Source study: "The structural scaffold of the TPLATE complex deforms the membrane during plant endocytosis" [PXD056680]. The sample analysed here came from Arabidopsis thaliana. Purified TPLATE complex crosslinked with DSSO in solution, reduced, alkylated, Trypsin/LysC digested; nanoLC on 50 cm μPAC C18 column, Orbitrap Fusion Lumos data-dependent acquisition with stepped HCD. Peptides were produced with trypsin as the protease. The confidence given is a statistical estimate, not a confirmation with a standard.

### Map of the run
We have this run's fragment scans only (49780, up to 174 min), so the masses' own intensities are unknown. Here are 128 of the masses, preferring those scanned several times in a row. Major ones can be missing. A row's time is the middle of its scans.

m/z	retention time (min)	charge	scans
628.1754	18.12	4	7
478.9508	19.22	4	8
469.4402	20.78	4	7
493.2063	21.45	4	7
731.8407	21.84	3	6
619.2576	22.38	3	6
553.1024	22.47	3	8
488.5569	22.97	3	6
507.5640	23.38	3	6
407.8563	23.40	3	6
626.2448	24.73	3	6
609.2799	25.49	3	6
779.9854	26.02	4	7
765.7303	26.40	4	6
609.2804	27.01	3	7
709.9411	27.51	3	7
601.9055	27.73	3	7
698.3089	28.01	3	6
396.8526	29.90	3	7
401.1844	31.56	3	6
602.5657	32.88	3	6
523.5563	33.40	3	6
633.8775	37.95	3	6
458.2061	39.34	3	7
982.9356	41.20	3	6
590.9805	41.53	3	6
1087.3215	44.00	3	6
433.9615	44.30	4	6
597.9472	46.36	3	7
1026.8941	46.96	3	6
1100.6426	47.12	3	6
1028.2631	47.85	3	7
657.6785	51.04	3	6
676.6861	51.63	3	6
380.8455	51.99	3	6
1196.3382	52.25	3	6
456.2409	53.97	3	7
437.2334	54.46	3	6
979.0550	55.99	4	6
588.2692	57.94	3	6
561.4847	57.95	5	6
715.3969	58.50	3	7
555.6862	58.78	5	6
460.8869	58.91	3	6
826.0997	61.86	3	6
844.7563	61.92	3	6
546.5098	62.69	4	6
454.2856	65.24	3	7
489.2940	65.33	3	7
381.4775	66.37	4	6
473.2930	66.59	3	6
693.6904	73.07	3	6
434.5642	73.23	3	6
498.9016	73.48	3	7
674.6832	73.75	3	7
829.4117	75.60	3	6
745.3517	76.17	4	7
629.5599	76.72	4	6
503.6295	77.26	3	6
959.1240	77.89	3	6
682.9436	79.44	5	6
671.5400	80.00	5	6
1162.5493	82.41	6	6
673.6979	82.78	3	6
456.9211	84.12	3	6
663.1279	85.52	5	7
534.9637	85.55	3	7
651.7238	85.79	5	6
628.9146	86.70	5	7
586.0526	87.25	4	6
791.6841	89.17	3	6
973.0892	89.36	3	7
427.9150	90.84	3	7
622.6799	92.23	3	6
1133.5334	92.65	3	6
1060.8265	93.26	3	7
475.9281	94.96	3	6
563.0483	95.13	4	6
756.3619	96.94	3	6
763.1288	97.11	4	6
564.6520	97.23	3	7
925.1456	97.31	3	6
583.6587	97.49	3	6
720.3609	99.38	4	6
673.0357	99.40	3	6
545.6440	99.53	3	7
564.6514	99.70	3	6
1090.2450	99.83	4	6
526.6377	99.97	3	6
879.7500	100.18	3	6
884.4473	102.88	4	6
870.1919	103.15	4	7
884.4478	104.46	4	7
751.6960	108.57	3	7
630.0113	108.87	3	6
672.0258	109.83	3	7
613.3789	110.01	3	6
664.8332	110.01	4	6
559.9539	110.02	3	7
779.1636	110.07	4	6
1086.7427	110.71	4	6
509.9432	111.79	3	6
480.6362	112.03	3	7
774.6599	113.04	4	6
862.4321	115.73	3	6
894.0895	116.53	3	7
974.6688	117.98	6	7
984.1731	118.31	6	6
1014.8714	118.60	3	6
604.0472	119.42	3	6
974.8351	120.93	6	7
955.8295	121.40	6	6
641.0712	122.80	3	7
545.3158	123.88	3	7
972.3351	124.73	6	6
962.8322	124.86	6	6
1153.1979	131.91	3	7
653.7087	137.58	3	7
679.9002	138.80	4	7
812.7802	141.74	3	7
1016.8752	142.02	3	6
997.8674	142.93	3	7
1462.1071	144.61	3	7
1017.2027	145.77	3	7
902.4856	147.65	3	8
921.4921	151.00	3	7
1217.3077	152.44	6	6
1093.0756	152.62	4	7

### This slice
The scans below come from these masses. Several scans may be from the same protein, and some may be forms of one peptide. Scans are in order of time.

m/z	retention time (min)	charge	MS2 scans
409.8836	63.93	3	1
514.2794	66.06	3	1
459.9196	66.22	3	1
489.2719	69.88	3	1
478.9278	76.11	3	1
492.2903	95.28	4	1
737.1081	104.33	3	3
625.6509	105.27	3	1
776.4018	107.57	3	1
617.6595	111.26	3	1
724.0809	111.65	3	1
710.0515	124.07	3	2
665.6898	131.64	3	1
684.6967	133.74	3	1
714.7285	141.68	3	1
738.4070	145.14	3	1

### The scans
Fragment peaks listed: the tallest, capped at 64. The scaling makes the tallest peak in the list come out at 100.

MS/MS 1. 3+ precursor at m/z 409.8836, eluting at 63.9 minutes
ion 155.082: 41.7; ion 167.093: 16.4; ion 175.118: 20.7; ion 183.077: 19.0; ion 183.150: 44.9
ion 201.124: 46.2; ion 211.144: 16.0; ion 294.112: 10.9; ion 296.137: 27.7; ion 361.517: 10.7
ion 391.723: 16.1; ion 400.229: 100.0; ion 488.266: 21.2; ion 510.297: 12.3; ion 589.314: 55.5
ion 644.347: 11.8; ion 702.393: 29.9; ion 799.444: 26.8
Peak annotations:
- 488.266: y3 +H[Carbamidomethyl]FK
- 589.314: y4 +T
- 702.393: y5 +I
- 799.444: y6 +P
- 400.229: y6^2+
- 391.723: y6-NH3^2+
- 183.077: b2-H2O
- 183.150: internal LP-CO
- 211.144: internal LP
- 296.137: internal TH[Carbamidomethyl]
Peptide: EADLPITH[Carbamidomethyl]FK (40%)

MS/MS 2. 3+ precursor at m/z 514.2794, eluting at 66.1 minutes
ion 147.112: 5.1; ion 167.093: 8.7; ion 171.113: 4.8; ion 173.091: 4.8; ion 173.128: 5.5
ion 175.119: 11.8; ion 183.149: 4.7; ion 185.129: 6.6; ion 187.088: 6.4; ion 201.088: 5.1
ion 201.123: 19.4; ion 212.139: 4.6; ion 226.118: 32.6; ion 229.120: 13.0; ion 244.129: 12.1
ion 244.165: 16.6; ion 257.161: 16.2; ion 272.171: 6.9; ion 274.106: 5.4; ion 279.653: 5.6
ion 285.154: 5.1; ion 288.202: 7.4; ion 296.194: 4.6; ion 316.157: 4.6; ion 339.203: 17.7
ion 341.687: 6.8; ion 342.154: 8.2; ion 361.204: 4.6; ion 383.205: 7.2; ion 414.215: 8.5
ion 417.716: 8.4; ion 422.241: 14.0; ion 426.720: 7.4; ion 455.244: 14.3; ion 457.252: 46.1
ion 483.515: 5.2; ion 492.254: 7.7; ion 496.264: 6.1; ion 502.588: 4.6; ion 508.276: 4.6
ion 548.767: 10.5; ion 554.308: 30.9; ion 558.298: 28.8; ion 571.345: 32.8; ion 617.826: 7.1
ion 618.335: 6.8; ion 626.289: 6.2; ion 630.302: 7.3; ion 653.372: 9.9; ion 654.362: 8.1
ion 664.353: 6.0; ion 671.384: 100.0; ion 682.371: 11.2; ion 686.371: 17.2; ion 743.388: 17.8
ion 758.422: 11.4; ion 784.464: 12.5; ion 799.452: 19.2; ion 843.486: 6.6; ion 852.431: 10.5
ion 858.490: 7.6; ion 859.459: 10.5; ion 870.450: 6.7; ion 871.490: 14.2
Peak annotations:
- 175.119: y1 +R
- 457.252: y4 +PNA
- 558.298: y5 +T
- 279.653: y5^2+
- 671.384: y6 +L
- 758.422: y7 +S
- 859.459: y8 +T
- 342.154: b2 +H[Carbamidomethyl]F
- 455.244: b3 +I
- 554.308: b4 +V
- 682.371: b5 +Q
- 341.687: b5^2+
- 870.450: b7 +TS
- 653.372: y6-H2O
- 654.362: y6-NH3
- 664.353: b5-H2O
- 383.205: b6-H2O^2+
- 852.431: b7-H2O
- 426.720: b7-H2O^2+
- 167.093: a1
- 508.276: prec-H2O^3+
- 173.128: internal SL-CO
- 201.123: internal SL
Peptide: H[Carbamidomethyl]FIVQTSLTPNAR (50%) / [Carbamidomethyl]-HFIVQTSLTPNAR (20%)
The doubt is over which residue is modified.

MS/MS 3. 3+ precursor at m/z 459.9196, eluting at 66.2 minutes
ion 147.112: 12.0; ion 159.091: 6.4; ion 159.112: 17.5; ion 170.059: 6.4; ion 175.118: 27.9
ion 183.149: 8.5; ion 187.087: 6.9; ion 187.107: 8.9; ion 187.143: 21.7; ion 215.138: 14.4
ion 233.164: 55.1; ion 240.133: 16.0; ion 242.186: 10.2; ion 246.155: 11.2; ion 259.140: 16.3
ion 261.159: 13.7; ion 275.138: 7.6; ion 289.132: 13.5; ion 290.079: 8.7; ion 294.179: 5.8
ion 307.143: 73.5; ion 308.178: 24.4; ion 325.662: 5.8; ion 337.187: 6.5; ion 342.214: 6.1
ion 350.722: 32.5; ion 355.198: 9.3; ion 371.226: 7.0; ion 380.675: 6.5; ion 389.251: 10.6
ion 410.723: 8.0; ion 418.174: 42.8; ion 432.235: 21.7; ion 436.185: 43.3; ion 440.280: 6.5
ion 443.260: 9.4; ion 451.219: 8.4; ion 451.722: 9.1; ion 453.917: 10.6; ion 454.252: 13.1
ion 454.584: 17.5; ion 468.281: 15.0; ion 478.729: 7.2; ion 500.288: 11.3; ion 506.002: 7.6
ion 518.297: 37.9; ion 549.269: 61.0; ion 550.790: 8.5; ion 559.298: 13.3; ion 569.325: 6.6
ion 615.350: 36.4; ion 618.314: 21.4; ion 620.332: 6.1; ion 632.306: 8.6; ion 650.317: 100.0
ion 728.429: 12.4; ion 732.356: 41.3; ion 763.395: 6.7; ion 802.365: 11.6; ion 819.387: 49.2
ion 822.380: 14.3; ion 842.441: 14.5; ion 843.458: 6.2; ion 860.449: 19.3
Peak annotations:
- 147.112: y1 +K
- 307.143: y2 +C[Carbamidomethyl]
- 436.185: y3 +E
- 549.269: y4 +L
- 275.138: y4^2+
- 650.317: y5 +T
- 325.662: y5^2+
- 763.395: y6 +L
- 860.449: y7 +P
- 559.298: y9^2+ +KE
- 261.159: b2 +FL
- 389.251: b3 +K
- 518.297: b4 +E
- 615.350: b5 +P
- 308.178: b5^2+
- 728.429: b6 +L
- 289.132: y2-H2O
- 418.174: y3-H2O
- 632.306: y5-H2O
- 842.441: y7-H2O
- 550.790: y9-NH3^2+
- 500.288: b4-H2O
- 233.164: a2
- 453.917: prec-H2O^3+
- 187.143: internal LT-CO
- 215.138: internal LT
- 242.186: internal LK
- 290.079: internal EC[Carbamidomethyl]
- 337.187: internal KEP-H2O
- 355.198: internal KEP
- 371.226: internal LKE
- 468.281: internal LKEP
- 454.252: prec-H2O^3+ iso1
- 454.584: prec-H2O^3+ iso2
Peptide: FLKEPLTLEC[Carbamidomethyl]K (99%)

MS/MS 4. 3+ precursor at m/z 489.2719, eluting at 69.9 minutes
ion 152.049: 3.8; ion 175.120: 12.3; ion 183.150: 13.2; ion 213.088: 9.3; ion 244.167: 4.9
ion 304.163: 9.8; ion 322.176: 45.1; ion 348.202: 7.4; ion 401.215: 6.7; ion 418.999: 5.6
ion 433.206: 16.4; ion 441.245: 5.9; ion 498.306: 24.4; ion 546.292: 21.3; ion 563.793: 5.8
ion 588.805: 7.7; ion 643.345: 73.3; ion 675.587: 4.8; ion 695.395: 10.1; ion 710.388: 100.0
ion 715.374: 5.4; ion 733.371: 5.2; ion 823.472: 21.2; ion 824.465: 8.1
Peak annotations:
- 175.120: y1 +R
- 304.163: y2 +E
- 433.206: y3 +E
- 546.292: y4 +I
- 643.345: y5 +P
- 322.176: y5^2+
- 498.306: b4
- 710.388: b6 +PD
- 823.472: b7 +L
- 213.088: internal PD
Peptide: RLVEPDLPIEER (99%)

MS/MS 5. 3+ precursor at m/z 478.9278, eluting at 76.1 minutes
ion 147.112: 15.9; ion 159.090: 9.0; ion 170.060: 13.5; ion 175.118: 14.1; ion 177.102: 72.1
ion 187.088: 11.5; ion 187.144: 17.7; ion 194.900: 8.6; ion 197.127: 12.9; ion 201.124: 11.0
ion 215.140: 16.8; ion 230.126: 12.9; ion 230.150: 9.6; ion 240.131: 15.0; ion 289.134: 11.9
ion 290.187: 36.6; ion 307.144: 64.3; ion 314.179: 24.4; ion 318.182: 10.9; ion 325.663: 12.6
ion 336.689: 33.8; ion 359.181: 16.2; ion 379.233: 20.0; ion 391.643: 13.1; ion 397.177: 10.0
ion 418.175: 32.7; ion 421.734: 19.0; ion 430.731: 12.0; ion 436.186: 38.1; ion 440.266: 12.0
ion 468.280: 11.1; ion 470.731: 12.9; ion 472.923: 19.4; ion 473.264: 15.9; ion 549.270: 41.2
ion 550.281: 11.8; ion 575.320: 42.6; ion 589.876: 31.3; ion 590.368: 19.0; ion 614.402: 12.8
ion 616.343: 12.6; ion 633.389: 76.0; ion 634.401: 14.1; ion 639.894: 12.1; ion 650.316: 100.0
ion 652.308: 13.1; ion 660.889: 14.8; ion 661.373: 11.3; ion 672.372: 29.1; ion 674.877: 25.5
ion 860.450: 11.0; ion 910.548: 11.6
Relative to scan 3, this peptide measures about 57.02 Da heavier. Recurring here: scan 3's y1, y2, y3, y4, y5, y5^2+ and y7. Moved by the same mass, divided by the ion's charge: scan 3's b2 to 318.182, b4 to 575.320, b5 to 672.372, b5^2+ to 336.689.
Peak annotations:
- 147.112: y1 +K
- 307.144: y2 +C[Carbamidomethyl]
- 436.186: y3 +E
- 549.270: y4 +L
- 650.316: y5 +T
- 325.663: y5^2+
- 860.450: y7 +PL
- 430.731: y7^2+
- 318.182: b2 +[Carbamidomethyl]-FL
- 575.320: b4 +KE
- 672.372: b5 +P
- 336.689: b5^2+
- 289.134: y2-H2O
- 418.175: y3-H2O
- 177.102: a1
- 290.187: a2
- 472.923: prec-H2O^3+
- 187.144: internal LT-CO
- 197.127: internal LT-H2O
- 215.140: internal LT
- 468.280: internal LKEP
Peptide: [Carbamidomethyl]-FLKEPLTLEC[Carbamidomethyl]K (65%)

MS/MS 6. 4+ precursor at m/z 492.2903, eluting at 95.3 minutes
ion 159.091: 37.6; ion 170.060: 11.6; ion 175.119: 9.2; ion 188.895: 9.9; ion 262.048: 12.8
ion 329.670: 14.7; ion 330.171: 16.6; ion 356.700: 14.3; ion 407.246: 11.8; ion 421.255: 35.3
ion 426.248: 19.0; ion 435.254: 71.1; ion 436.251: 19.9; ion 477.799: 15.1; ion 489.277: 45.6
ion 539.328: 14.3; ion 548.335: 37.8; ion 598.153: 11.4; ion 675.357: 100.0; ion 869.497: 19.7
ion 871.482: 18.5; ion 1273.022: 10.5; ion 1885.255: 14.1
Peak annotations:
- 175.119: y1 +R
- 489.277: y4 +SQV
- 675.357: y5 +W
- 871.482: y7 +PV
- 421.255: b4
- 869.497: b8
- 435.254: b8^2+
- 548.335: b10^2+ +II
- 329.670: y5-NH3^2+
- 426.248: b8-H2O^2+
- 539.328: b10-H2O^2+
- 159.091: Imm-W
Peptide: HLGLHTPIIIPVWSQVR (45%) / HIGIHTPIIIPVWSQVR (45%)
Leucine and isoleucine cannot be told apart here.

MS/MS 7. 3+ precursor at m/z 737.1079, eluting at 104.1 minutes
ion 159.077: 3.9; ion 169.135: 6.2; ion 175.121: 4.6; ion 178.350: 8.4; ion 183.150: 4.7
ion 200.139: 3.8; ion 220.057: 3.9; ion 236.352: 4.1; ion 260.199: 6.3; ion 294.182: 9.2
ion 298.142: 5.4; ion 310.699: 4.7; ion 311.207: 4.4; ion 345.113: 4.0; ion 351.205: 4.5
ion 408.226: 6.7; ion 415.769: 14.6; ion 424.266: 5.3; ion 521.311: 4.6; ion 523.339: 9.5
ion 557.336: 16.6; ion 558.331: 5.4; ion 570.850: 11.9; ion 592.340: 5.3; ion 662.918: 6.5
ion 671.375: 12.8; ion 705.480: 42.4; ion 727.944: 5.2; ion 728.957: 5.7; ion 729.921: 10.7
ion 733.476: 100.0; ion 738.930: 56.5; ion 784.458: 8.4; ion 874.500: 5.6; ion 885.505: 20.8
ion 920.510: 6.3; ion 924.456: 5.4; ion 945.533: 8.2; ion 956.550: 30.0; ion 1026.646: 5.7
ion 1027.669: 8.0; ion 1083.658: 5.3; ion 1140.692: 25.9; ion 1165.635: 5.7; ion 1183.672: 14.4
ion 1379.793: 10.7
Peak annotations:
- 260.199: y2 +LK
- 557.336: y5 +PAE
- 671.375: y6 +N
- 784.458: y7 +L
- 885.505: y8 +T
- 956.550: y9 +A
- 1183.672: y12 +GGI
- 592.340: y12^2+
- 1379.793: y14 +PV
- 738.930: y15^2+ +P
- 424.266: b4
- 523.339: b5 +V
- 310.699: b6^2+ +P
- 733.476: b7 +I
- 415.769: b8^2+ +P
- 1026.646: b10 +PV
- 1083.658: b11 +G
- 1140.692: b12 +G
- 570.850: b12^2+
- 662.918: b14^2+ +IA
- 729.921: y15-H2O^2+
- 175.121: b3-H2O^2+
- 705.480: a7
- 294.182: internal PPV
- 298.142: internal PAE
- 351.205: internal PPVG
- 408.226: internal PPVGG
- 521.311: internal PPVGGI
Peptide: RPLGVPIPPVGGIATLNPAELK (99%)

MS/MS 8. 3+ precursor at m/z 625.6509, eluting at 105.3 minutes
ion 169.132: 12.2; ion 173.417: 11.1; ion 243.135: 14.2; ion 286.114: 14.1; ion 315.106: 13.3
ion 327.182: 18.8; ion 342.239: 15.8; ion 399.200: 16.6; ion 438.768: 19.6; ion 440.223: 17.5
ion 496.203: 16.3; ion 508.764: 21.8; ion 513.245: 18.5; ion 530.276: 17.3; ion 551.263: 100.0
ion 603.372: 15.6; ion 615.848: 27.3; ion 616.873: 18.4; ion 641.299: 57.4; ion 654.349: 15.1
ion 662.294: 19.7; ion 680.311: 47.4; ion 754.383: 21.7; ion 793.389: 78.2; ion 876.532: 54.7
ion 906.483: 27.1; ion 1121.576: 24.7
Peak annotations:
- 551.263: y4
- 680.311: y5 +E
- 793.389: y6 +L
- 906.483: y7 +I
- 1121.576: y9 +SQ
- 286.114: b2 +[Carbamidomethyl]-NN
- 399.200: b3 +I
- 513.245: b4 +N
- 641.299: b5 +Q
- 754.383: b6 +I
- 662.294: y5-H2O
- 508.764: y8-H2O^2+
- 243.135: internal LE
Peptide: [Carbamidomethyl]-NNINQISQILEPC[Carbamidomethyl]FK (75%)

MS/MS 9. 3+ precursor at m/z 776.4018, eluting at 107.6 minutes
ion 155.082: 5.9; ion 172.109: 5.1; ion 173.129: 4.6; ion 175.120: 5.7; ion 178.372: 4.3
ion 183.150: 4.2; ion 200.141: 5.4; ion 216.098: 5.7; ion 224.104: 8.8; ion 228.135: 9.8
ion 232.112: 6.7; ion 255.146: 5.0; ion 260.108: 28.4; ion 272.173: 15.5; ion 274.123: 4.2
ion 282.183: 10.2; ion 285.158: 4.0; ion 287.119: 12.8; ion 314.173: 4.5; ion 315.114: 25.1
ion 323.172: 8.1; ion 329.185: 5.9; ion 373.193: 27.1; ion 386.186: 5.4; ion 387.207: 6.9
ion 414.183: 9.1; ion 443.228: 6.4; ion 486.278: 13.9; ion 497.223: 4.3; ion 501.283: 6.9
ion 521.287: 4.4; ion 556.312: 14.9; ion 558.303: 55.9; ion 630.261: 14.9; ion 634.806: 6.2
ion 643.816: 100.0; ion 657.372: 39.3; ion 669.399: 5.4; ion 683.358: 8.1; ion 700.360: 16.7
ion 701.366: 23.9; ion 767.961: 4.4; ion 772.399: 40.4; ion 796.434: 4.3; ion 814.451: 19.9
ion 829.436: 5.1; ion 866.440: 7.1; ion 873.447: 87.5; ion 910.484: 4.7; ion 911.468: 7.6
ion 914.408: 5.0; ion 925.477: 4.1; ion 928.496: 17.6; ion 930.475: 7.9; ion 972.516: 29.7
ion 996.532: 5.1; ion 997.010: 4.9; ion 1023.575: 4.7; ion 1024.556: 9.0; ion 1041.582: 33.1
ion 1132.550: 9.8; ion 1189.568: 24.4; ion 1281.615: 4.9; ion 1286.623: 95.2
Peak annotations:
- 175.120: y1 +R
- 272.173: y2 +P
- 501.283: y4 +QT
- 558.303: y5 +G
- 657.372: y6 +V
- 772.399: y7 +D
- 873.447: y8 +T
- 972.516: y9 +V
- 1132.550: y10 +C[Carbamidomethyl]
- 1189.568: y11 +G
- 1286.623: y12 +P
- 643.816: y12^2+
- 700.360: y13^2+ +L
- 260.108: b2 +VC[Carbamidomethyl]
- 373.193: b3 +L
- 486.278: b4 +L
- 701.366: b6 +SQ
- 814.451: b7 +L
- 928.496: b8 +N
- 1041.582: b9 +L
- 255.146: y2-NH3
- 634.806: y12-H2O^2+
- 683.358: b6-H2O
- 910.484: b8-H2O
- 911.468: b8-NH3
- 1023.575: b9-H2O
- 1024.556: b9-NH3
- 232.112: a2
- 155.082: internal PG
- 200.141: internal LN-CO
- 216.098: internal SQ
- 228.135: internal LN
- 274.123: internal C[Carbamidomethyl]L
- 285.158: internal VGQ
- 315.114: internal PGC[Carbamidomethyl]
- 329.185: internal LSQ
- 387.207: internal C[Carbamidomethyl]LL
- 414.183: internal PGC[Carbamidomethyl]V
- 443.228: internal SQLN
- 630.261: internal PGC[Carbamidomethyl]VTD
Peptide: VC[Carbamidomethyl]LLSQLNLPGC[Carbamidomethyl]VTDVGQTPR (99%)

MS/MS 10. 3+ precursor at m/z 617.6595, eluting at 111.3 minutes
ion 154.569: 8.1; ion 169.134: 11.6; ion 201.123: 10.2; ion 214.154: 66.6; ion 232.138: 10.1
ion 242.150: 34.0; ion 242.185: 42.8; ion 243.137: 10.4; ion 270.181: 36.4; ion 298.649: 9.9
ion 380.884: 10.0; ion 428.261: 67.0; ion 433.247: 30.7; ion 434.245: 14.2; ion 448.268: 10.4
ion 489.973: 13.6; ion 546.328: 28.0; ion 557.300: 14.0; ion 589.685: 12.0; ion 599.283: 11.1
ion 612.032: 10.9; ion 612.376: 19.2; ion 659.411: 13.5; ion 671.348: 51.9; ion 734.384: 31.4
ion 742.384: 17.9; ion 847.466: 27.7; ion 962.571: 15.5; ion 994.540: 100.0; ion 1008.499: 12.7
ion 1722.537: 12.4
Peak annotations:
- 232.138: y2 +GR
- 428.261: y4 +PV
- 557.300: y5 +E
- 671.348: y6 +N
- 742.384: y7 +A
- 270.181: b2 +[Carbamidomethyl]-VL
- 433.247: b3 +Y
- 546.328: b4 +L
- 659.411: b5 +L
- 242.185: a2
- 201.123: internal LS
Peptide: [Carbamidomethyl]-VLYLLSFDTANEPVGR (70%)

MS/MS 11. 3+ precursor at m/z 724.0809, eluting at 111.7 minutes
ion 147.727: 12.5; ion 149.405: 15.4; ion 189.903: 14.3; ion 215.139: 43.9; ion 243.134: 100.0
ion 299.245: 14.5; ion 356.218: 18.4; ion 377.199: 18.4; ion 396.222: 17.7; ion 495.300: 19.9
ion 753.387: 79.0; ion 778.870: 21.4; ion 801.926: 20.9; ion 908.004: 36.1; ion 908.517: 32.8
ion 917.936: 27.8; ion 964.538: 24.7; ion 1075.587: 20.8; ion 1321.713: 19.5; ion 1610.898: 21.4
Peak annotations:
- 753.387: y6
- 377.199: y6^2+
- 908.004: y16^2+
- 964.538: y17^2+ +L
- 243.134: b2 +LE
- 356.218: b3 +L
- 1075.587: y9-H2O
- 215.139: a2
- 396.222: internal PVQA
Peptide: LELPVQAVLNLQVPVEH[Carbamidomethyl]SK (30%) / LELPVQAVLNLQVPVE[Carbamidomethyl]HSK (5%)
The doubt is over which residue is modified.

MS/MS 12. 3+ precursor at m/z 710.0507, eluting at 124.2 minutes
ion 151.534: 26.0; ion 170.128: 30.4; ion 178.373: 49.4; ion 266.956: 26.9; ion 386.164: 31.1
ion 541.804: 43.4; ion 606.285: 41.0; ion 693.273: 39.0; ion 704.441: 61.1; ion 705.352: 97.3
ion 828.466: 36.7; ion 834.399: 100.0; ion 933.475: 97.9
Peak annotations:
- 606.285: y5
- 705.352: y6 +V
- 834.399: y7 +E
- 933.475: y8 +V
Peptide: VPLLQQFQQLVEVQESSR (60%)

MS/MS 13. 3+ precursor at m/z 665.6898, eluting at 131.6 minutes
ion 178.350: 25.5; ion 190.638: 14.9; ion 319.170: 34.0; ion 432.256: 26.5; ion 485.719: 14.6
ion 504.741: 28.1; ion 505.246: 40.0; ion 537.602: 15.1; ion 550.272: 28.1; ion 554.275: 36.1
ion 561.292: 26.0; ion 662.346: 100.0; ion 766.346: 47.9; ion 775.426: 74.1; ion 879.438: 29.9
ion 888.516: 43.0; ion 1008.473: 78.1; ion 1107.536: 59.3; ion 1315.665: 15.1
Peak annotations:
- 319.170: y3 +GSR
- 432.256: y4 +I
- 561.292: y5 +E
- 662.346: y6 +T
- 775.426: y7 +L
- 888.516: y8 +L
- 550.272: b5
- 766.346: b7 +SE
- 879.438: b8 +L
- 1008.473: b9 +E
- 504.741: b9^2+
- 1107.536: b10 +V
- 554.275: b10^2+
Peptide: HNNLASELEVLLTEIGSR (99%)

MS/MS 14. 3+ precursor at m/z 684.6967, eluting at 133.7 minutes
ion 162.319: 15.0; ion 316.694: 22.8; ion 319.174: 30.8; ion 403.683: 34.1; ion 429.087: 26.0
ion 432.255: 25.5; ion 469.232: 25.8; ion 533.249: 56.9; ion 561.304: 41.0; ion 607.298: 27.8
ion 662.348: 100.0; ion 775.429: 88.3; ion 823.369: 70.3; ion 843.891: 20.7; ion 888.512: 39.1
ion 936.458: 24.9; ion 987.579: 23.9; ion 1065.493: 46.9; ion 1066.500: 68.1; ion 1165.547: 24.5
Relative to scan 13, the neutral mass is about 57.02 Da heavier. The peaks in common include scan 13's y3, y4, y5, y6, y7 and y8. Shifted by that mass, divided by the ion's charge: that scan's b5 to 607.298, b7 to 823.369, b8 to 936.458, b9 to 1065.493, b9^2+ to 533.249.
Peak annotations:
- 319.174: y3 +GSR
- 432.255: y4 +I
- 561.304: y5 +E
- 662.348: y6 +T
- 775.429: y7 +L
- 888.512: y8 +L
- 987.579: y9 +V
- 607.298: b5
- 823.369: b7 +SE
- 936.458: b8 +L
- 1065.493: b9 +E
- 533.249: b9^2+
Peptide: H[Carbamidomethyl]NNLASELEVLLTEIGSR (55%) / [Carbamidomethyl]-HNNLASELEVLLTEIGSR (15%)
The doubt is over which residue is modified.

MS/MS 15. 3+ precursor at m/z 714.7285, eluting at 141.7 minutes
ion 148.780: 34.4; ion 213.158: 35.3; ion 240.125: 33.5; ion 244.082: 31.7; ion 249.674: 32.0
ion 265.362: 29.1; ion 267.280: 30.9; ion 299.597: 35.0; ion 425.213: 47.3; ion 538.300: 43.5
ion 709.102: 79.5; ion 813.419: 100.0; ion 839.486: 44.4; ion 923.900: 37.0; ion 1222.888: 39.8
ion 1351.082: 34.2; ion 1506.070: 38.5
Peak annotations:
- 425.213: y3 +YSR
- 538.300: y4 +L
- 813.419: y6 +FQ
- 213.158: b2 +IV
- 839.486: b8
Peptide: IVTESPLVVMFLFQLYSR (90%)

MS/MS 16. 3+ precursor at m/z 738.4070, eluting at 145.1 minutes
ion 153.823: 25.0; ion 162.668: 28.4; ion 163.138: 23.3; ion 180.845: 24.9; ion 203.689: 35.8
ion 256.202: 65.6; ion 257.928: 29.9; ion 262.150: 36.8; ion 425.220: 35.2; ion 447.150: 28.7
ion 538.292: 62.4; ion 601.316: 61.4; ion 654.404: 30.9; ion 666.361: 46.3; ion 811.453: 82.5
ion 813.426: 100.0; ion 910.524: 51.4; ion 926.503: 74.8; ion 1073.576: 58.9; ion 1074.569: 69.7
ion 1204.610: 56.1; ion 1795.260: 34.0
Peak annotations:
- 262.150: y2 +SR
- 425.220: y3 +Y
- 538.292: y4 +L
- 666.361: y5 +Q
- 813.426: y6 +F
- 926.503: y7 +L
- 1073.576: y8 +F
- 1204.610: y9 +M
- 601.316: b5
- 811.453: b7 +PL
- 910.524: b8 +V
- 256.202: a2
Peptide: [Carbamidomethyl]-IITESPLVVMFLFQLYSR (65%) / IITE[Carbamidomethyl]SPLVVMFLFQLYSR (5%)
The doubt is over which residue is modified.

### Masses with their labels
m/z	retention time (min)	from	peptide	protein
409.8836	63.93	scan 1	EADLPITH[Carbamidomethyl]FK (only a guess)	TRA1A, if the peptide is right
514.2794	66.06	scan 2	H[Carbamidomethyl]FIVQTSLTPNAR (uncertain)	TRA1A, if the peptide is right
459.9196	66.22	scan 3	FLKEPLTLEC[Carbamidomethyl]K	TRA1A
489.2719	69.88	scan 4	RLVEPDLPIEER	a variant or close relative of TRA1A
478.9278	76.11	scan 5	[Carbamidomethyl]-FLKEPLTLEC[Carbamidomethyl]K (uncertain)	TRA1A, if the peptide is right
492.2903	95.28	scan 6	HLGLHTPIIIPVWSQVR (I or L uncertain)	TRA1A
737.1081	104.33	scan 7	RPLGVPIPPVGGIATLNPAELK	TRA1A
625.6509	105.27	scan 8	[Carbamidomethyl]-NNINQISQILEPC[Carbamidomethyl]FK (uncertain)	TRA1A, if the peptide is right
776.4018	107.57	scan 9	VC[Carbamidomethyl]LLSQLNLPGC[Carbamidomethyl]VTDVGQTPR	TRA1A
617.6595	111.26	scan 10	[Carbamidomethyl]-VLYLLSFDTANEPVGR (uncertain)	TRA1A, if the peptide is right
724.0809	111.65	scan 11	LELPVQAVLNLQVPVEH[Carbamidomethyl]SK (only a guess)	TRA1A, if the peptide is right
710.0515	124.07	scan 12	VPLLQQFQQLVEVQESSR (uncertain)	a variant or close relative of TRA1A, if the peptide is right
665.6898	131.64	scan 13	HNNLASELEVLLTEIGSR	TRA1A
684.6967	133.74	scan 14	H[Carbamidomethyl]NNLASELEVLLTEIGSR (uncertain)	TRA1A, if the peptide is right
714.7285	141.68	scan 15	IVTESPLVVMFLFQLYSR	a variant or close relative of TRA1A
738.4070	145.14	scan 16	[Carbamidomethyl]-IITESPLVVMFLFQLYSR (uncertain)	TRA1A, if the peptide is right

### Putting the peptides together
- Scans 3, 4, 6, 7, 9, 13 and 15: 7 peptides of Phosphatidylinositol 3-and 4-kinase family protein with FAT domain-containing protein (TRA1A, F4IPJ1) or of its close relatives. Scans 1, 2, 5, 8, 10, 11, 12, 14 and 16 may belong here too.